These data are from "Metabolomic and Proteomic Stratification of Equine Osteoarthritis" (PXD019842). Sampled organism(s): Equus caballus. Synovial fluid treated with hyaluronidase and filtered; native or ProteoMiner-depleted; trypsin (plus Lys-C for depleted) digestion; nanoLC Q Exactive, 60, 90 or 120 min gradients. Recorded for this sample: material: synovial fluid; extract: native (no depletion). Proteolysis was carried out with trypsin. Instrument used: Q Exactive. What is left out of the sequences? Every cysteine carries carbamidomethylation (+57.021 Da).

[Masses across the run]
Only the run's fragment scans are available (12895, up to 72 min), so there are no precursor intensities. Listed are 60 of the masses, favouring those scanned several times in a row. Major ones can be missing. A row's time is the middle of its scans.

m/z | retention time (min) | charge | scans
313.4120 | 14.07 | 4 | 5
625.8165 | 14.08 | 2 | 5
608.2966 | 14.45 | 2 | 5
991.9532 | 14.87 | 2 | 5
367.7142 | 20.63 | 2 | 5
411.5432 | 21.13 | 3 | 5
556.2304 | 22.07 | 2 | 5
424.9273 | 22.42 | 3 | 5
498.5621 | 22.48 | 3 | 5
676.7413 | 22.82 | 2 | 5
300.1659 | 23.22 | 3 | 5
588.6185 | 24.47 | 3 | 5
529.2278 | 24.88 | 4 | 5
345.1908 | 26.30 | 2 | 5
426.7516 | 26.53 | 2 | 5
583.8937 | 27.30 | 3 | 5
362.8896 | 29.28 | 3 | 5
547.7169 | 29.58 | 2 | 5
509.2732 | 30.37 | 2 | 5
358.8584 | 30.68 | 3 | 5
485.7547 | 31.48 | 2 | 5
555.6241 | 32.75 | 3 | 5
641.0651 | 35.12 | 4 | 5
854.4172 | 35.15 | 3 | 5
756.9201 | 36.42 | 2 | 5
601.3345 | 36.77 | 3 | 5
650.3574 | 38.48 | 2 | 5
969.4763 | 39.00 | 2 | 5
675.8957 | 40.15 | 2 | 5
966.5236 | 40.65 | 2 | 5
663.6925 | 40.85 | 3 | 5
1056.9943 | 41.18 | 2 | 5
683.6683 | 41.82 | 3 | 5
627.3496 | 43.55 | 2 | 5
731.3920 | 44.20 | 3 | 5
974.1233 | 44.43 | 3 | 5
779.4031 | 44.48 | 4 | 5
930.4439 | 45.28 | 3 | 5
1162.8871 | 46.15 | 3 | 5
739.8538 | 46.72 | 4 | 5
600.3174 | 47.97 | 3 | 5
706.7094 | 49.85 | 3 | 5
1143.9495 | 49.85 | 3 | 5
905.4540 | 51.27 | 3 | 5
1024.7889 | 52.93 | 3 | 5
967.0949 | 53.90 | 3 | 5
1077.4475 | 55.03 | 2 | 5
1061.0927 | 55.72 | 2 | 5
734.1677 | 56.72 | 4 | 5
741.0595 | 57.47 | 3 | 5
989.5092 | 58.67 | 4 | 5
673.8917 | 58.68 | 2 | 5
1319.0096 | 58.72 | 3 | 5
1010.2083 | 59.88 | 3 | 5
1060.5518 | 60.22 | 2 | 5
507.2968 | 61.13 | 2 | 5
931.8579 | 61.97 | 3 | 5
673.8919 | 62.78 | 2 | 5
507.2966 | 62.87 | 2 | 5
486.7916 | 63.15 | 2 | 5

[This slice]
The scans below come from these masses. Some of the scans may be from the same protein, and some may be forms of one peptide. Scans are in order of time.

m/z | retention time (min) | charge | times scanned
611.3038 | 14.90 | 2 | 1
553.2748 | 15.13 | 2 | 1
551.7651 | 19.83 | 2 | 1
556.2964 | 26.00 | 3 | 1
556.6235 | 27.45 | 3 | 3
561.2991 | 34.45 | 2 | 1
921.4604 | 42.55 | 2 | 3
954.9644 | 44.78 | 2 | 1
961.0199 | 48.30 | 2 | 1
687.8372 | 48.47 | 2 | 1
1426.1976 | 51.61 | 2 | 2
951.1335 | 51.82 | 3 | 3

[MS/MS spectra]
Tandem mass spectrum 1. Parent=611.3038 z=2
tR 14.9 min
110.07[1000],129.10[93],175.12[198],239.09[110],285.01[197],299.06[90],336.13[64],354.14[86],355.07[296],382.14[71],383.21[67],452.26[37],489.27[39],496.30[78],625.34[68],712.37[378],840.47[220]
Peak assignments: -
Candidates, best first: no reliable match

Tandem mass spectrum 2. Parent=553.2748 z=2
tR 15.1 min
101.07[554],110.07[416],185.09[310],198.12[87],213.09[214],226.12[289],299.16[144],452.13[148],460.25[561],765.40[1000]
Peak assignments:
460.25: y4+
299.16: y5++ +H
765.40: y7+ +PA
213.09: b2+ +DP
185.09: a2+
198.12: internal PQ-CO
226.12: internal PQ
101.07: imm. Q
110.07: imm. H
Candidates, best first:
  DPQPAHPSTR, probability 90%

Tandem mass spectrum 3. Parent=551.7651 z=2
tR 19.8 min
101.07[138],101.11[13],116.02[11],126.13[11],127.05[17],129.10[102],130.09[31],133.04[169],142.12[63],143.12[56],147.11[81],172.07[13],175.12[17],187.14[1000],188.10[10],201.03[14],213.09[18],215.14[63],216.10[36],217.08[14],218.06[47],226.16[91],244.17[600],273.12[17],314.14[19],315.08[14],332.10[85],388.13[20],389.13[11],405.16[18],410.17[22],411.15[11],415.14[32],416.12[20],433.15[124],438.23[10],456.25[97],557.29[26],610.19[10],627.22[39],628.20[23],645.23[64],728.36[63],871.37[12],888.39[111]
Peak assignments:
147.11: y1+ +K
244.17: y2+ +P
456.25: y4+ +PD
557.29: y5+ +T
728.36: y7+ +GN
888.39: y8+ +C
215.14: b2+ +TI
129.10: y1-H2O+
130.09: y1-NH3+
226.16: y2-H2O+
438.23: y4-H2O+
871.37: y8-NH3+
187.14: a2+
172.07: internal GN
188.10: internal NT-CO
213.09: internal PD
216.10: internal NT
218.06: internal CG
273.12: internal GNT
314.14: internal TPD
332.10: internal CGN
433.15: internal CGNT
101.11: imm. K
133.04: imm. C(cam)
Candidates, best first:
  TICGNTPDPK, probability 99%

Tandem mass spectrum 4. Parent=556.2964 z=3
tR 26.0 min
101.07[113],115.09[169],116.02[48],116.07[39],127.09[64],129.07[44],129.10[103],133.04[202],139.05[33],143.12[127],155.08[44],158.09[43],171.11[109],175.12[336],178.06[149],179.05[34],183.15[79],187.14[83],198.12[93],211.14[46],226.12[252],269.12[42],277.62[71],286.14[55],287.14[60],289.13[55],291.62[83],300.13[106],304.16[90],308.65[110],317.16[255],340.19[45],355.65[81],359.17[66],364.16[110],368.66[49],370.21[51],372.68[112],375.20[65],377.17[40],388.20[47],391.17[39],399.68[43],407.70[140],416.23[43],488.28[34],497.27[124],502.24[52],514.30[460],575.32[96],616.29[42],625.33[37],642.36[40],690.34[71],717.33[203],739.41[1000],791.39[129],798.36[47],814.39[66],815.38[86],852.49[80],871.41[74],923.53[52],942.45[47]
Peak assignments:
175.12: y1+ +R
304.16: y2+ +E
514.30: y4+ +PI
642.36: y5+ +Q
739.41: y6+ +P
370.21: y6++
852.49: y7+ +L
923.53: y8+ +A
289.13: b2+ +CK
388.20: b3+ +V
502.24: b4+ +N
616.29: b5+ +N
308.65: b5++
372.68: b6++ +Q
815.38: b7+ +A
158.09: y1-NH3+
287.14: y2-NH3+
497.27: y4-NH3+
625.33: y5-NH3+
300.13: b5-NH3++
364.16: b6-NH3++
798.36: b7-NH3+
399.68: b7-NH3++
133.04: a1+
183.15: internal LP-CO
198.12: internal PQ-CO
211.14: internal LP
226.12: internal PQ
340.19: internal PIE
101.07: imm. Q
Candidates, best first:
  CKVNNQALPQPIER, probability 99%
Further peaks fit a co-eluting peptide: CCTDSLAER, 2+, precursor 556.23. Ions: y3+ 375.20, y4+ 488.28, y5+ 575.32, y6+ 690.34, y7+ 791.39

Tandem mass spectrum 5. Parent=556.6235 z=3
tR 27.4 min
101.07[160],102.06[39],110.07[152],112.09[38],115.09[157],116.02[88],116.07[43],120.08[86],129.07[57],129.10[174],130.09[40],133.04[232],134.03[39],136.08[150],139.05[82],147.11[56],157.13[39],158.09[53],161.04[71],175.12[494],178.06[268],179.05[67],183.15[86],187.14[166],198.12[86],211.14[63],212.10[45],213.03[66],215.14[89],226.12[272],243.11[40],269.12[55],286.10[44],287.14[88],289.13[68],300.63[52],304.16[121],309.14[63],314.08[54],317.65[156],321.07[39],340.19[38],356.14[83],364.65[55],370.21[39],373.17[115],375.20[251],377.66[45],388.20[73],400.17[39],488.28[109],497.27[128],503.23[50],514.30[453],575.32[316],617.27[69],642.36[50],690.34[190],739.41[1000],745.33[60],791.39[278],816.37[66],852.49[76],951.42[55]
Relative to scan 4, the neutral mass is about 0.98 Da heavier. Recurring here: scan 4's b3+, y1+, y2+, y4+, y5+, y6+, y6++ and y7+. Moved by the same mass, divided by the ion's charge: scan 4's b4+ to 503.23, b5+ to 617.27, b5++ to 309.14, b6++ to 373.17, b7+ to 816.37.
Peak assignments:
175.12: y1+ +R
304.16: y2+ +E
514.30: y4+ +PI
642.36: y5+ +Q
739.41: y6+ +P
370.21: y6++
852.49: y7+ +L
289.13: b2+ +CK
388.20: b3+ +V
503.23: b4+ +N[+0.9840]
617.27: b5+ +N
309.14: b5++
745.33: b6+ +Q
373.17: b6++
816.37: b7+ +A
158.09: y1-NH3+
287.14: y2-NH3+
497.27: y4-NH3+
243.11: b4-H2O++
300.63: b5-NH3++
364.65: b6-NH3++
400.17: b7-NH3++
133.04: a1+
183.15: internal LP-CO
198.12: internal PQ-CO
211.14: internal LP
226.12: internal PQ
340.19: internal PIE
101.07: imm. Q
102.06: imm. E
112.09: imm. R-NH3
Candidates, best first:
  CKVN[+0.9840]NQALPQPIER, probability 85%
  CKVNN[+0.9840]QALPQPIER, probability 15%
Too few site-determining ions to place the modification firmly.

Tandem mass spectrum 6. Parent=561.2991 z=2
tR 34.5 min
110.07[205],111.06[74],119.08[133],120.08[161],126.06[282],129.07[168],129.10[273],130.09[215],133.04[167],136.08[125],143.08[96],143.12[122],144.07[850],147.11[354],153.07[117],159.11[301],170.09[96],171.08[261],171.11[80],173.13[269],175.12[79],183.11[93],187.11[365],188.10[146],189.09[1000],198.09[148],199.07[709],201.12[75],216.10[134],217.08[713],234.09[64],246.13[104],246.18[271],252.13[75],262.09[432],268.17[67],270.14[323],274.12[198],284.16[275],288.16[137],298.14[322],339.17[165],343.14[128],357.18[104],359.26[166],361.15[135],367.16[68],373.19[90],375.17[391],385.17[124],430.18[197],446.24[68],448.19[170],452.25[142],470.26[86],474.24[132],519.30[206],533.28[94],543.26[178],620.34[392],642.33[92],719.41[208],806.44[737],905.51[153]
Peak assignments:
147.11: y1+ +K
246.18: y2+ +V
359.26: y3+ +L
519.30: y4+ +C
620.34: y5+ +T
719.41: y6+ +V
806.44: y7+ +S
905.51: y8+ +V
217.08: b2+ +N[+0.9840]T
129.10: y1-H2O+
130.09: y1-NH3+
199.07: b2-H2O+
298.14: b3-H2O+
385.17: b4-H2O+
189.09: a2+
288.16: a3+
343.14: internal VTC-H2O
361.15: internal VTC
373.19: internal CLV
375.17: internal TCL
448.19: internal SVTC
474.24: internal VTCL
133.04: imm. C(cam)
Candidates, best first:
  N[+0.9840]TVSVTCLVK, probability 98%

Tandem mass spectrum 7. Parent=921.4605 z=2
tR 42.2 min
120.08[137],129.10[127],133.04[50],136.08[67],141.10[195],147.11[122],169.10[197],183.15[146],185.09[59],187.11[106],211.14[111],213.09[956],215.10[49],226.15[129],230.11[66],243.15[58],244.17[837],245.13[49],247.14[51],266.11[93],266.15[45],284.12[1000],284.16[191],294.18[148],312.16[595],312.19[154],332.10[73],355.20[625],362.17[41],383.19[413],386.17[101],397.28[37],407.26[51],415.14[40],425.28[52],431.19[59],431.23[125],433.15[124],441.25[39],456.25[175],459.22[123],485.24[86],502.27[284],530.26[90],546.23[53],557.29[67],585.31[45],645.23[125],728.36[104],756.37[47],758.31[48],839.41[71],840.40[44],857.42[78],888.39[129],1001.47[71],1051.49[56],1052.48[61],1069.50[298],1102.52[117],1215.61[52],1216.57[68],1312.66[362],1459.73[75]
Relative to scan 3, the neutral mass is about 739.39 Da heavier. Shared peaks include that scan's y1+, y2+, y4+, y5+, y7+ and y8+.
Peak assignments:
147.11: y1+ +K
244.17: y2+ +P
456.25: y4+ +PD
557.29: y5+ +T
728.36: y7+ +GN
888.39: y8+ +C
1001.47: y9+ +I
1102.52: y10+ +T
1215.61: y11+ +L
1312.66: y12+ +P
1459.73: y13+ +F
169.10: b2+ +AP
284.12: b3+ +D
383.19: b4+ +V
530.26: b5+ +F
129.10: y1-H2O+
226.15: y2-H2O+
266.11: b3-H2O+
141.10: a2+
355.20: a4+
502.27: a5+
183.15: internal PL-CO
185.09: internal PD-CO
187.11: internal DV-CO
211.14: internal PL
213.09: internal PD
215.10: internal DV
245.13: internal FP
247.14: internal VF
294.18: internal PLT-H2O
312.16: internal PDV
312.19: internal PLT
332.10: internal CGN
362.17: internal DVF
425.28: internal PLTI
433.15: internal CGNT
459.22: internal PDVF
585.31: internal PLTIC
120.08: imm. F
133.04: imm. C(cam)
Candidates, best first:
  APDVFPLTICGNTPDPK, probability 99%

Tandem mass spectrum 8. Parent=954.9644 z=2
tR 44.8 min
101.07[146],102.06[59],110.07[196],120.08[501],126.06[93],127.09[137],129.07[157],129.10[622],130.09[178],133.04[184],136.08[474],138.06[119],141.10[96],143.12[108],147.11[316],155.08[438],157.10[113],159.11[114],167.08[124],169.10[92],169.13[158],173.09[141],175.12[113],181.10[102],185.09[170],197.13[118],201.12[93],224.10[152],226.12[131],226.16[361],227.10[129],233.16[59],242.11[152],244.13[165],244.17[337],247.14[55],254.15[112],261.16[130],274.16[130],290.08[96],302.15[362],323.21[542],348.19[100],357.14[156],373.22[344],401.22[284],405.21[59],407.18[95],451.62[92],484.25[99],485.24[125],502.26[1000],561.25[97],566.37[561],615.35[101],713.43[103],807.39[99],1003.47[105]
Peak assignments:
147.11: y1+ +K
261.16: y2+ +N
348.19: y3+ +S
405.21: y4+ +G
502.26: y5+ +P
615.35: y6+ +I
1003.47: y10+
197.13: b2+ +VP
254.15: b3+ +G
401.22: b4+ +F
807.39: b7+ +VCF
129.10: y1-H2O+
130.09: y1-NH3+
244.13: y2-NH3+
484.25: y5-H2O+
485.24: y5-NH3+
169.13: a2+
226.16: a3+
373.22: a4+
224.10: internal PGS-H2O
242.11: internal PGS
302.15: internal PGF
407.18: internal FVC
561.25: internal PGFVC
120.08: imm. F
133.04: imm. C(cam)
Candidates, best first:
  VPGFVCFVSADDIPGSNK, probability 99%

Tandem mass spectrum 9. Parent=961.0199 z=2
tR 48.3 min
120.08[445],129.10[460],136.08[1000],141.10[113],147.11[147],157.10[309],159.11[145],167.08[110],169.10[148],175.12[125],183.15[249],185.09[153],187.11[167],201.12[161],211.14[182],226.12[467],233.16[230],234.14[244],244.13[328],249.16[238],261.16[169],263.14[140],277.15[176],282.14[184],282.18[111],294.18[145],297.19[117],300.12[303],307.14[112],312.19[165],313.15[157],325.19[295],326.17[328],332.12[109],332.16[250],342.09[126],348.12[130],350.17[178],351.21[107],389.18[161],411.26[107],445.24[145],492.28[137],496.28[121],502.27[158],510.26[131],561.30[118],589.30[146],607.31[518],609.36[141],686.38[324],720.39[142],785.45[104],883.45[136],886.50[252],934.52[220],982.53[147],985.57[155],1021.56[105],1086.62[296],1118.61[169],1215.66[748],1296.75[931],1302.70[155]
Peak assignments:
147.11: y1+ +K
234.14: y2+ +S
496.28: y4+ +YV
609.36: y5+ +L
934.52: y8+ +PLD
1021.56: y9+ +S
1118.61: y10+ +P
1215.66: y11+ +P
1302.70: y12+ +S
157.10: b2+ +GV
244.13: b3+ +S
226.12: b3-H2O+
325.19: b4-H2O+
129.10: a2+
282.14: internal SPP
326.17: internal PLD
332.16: internal SVY-H2O
350.17: internal SVY
492.28: internal PPSPL
510.26: internal PSPLD
607.31: internal PPSPLD
136.08: imm. Y
Candidates, best first:
  GVSVYLSPPSPLDLYVSK, probability 99%
Further peaks fit a co-eluting peptide: LFDSYPITVTVPEVVSR, 2+, precursor 961.52. Ions: y1+ 175.12, b2+ 261.16, y6+ 686.38, y7+ 785.45, y8+ 886.50, y9+ 985.57, y10+ 1086.62, y12+ 1296.75

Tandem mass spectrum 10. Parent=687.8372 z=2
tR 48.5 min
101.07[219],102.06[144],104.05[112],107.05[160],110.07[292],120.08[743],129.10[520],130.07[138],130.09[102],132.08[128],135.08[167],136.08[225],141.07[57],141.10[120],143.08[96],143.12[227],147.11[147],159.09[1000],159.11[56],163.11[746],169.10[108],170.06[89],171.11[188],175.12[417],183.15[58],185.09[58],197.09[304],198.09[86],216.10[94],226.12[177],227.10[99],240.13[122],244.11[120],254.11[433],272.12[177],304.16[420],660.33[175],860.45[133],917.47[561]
Peak assignments:
175.12: y1+ +R
304.16: y2+ +E
660.33: y5+ +LQD
860.45: y7+ +SL
917.47: y8+ +G
272.12: b3+ +[+42.0106]-ATG
197.09: b2-H2O+
254.11: b3-H2O+
101.07: imm. Q
102.06: imm. E
159.09: imm. W
Candidates, best first:
  [+42.0106]-ATGWGSLLQDER, probability 99%

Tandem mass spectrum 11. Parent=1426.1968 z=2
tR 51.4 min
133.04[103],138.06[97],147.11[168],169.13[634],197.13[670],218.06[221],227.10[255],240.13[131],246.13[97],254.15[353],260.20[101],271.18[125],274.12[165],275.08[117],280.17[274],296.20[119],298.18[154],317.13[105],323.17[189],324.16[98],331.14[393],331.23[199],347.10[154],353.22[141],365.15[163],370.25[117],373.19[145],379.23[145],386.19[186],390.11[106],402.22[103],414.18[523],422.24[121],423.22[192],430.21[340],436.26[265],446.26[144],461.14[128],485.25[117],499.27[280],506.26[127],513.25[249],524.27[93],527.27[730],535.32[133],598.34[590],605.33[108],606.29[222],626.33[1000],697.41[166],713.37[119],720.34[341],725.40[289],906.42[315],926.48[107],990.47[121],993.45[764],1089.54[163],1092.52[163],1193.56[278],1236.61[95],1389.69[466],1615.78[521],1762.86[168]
Peak assignments:
147.11: y1+ +K
260.20: y2+ +L
331.23: y3+ +A
446.26: y4+ +D
606.29: y5+ +C
720.34: y6+ +N
906.42: y7+ +W
993.45: y8+ +S
1092.52: y9+ +V
1193.56: y10+ +T
1389.69: y12+ +PV
1615.78: y14+ +PE
1762.86: y15+ +F
197.13: b2+ +VP
296.20: b3+ +V
353.22: b4+ +G
513.25: b5+ +C
626.33: b6+ +L
725.40: b7+ +V
926.48: b9+ +SN
1089.54: b10+ +Y
1236.61: b11+ +F
169.13: a2+
485.25: a5+
598.34: a6+
697.41: a7+
218.06: internal GC
227.10: internal PE
246.13: internal CL-CO
254.15: internal PVG
274.12: internal CL
275.08: internal NC
280.17: internal PVT-H2O
298.18: internal PVT
317.13: internal VGC
324.16: internal PEP
331.14: internal GCL
347.10: internal CDA
365.15: internal SNY
373.19: internal CLV
390.11: internal NCD
414.18: internal PVGC
423.22: internal PEPV
430.21: internal VGCL
461.14: internal NCDA
524.27: internal PEPVT
527.27: internal PVGCL
133.04: imm. C(cam)
Candidates, best first:
  VPVGCLVSNYFPEPVTVSWNCDALK, probability 99%

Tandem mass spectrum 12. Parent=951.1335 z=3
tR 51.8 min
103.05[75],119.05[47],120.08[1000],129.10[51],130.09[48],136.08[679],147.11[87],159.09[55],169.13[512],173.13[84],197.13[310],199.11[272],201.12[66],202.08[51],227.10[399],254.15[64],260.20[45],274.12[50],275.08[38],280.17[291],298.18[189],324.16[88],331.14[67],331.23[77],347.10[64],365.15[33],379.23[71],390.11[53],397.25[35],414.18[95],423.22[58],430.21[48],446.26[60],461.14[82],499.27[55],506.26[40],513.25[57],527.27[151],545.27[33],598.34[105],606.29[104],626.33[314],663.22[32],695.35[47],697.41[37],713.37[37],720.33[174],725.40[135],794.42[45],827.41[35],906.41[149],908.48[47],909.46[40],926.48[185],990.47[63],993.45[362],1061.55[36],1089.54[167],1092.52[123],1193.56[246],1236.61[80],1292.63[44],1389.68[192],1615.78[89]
The same neutral mass as scan 11, in a different charge state and at about the same time. Shared peaks include scan 11's y5+, y6+, y7+, y8+, y9+, y10+, y12+ and y14+.
Peak assignments:
147.11: y1+ +K
260.20: y2+ +L
331.23: y3+ +A
446.26: y4+ +D
606.29: y5+ +C
720.33: y6+ +N
906.41: y7+ +W
993.45: y8+ +S
1092.52: y9+ +V
1193.56: y10+ +T
1292.63: y11+ +V
1389.68: y12+ +P
695.35: y12++
1615.78: y14+ +PE
197.13: b2+ +VP
513.25: b5+ +VGC
626.33: b6+ +L
725.40: b7+ +V
926.48: b9+ +SN
1089.54: b10+ +Y
1236.61: b11+ +F
129.10: y1-H2O+
130.09: y1-NH3+
794.42: b8-H2O+
169.13: a2+
598.34: a6+
697.41: a7+
1061.55: a10+
173.13: internal VT-CO
199.11: internal PE-CO
201.12: internal VT
202.08: internal SN
227.10: internal PE
254.15: internal PVG
274.12: internal SW
275.08: internal NC
280.17: internal PVT-H2O
298.18: internal PVT
324.16: internal PEP
331.14: internal GCL
347.10: internal CDA
365.15: internal SNY
390.11: internal NCD
397.25: internal PVTV
414.18: internal PVGC
423.22: internal PEPV
430.21: internal VGCL
461.14: internal NCDA
527.27: internal PVGCL
120.08: imm. F
136.08: imm. Y
159.09: imm. W
Candidates, best first:
  VPVGCLVSNYFPEPVTVSWNCDALK, probability 99%

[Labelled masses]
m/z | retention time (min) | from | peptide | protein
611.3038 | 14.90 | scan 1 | unlabelled | -
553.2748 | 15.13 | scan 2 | DPQPAHPSTR | MYOC
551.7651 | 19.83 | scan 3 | TICGNTPDPK | IGHM
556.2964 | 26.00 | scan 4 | CKVNNQALPQPIER | IGHM
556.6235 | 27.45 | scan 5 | CKVN[+0.9840]NQALPQPIER (site uncertain) | IGHM
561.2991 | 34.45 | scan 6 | N[+0.9840]TVSVTCLVK | IGHM
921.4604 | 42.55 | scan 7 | APDVFPLTICGNTPDPK | IGHM
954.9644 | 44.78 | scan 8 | VPGFVCFVSADDIPGSNK | Xanthine dehydrogenase/oxidase (A0A3Q2H3V8)
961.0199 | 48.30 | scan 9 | GVSVYLSPPSPLDLYVSK | IGHE
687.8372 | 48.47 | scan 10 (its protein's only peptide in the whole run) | [+42.0106]-ATGWGSLLQDER | GSS (rests on one peptide)
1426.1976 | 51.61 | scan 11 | VPVGCLVSNYFPEPVTVSWNCDALK | IGHM
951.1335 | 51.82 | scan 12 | VPVGCLVSNYFPEPVTVSWNCDALK | IGHM

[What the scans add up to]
- Scans 3, 6, 7, 11 and 12: 4 peptides of Immunoglobulin heavy constant mu (IGHM, H9GZQ9). These scans cover residues 135-176 and 368-377 of its 525 residues.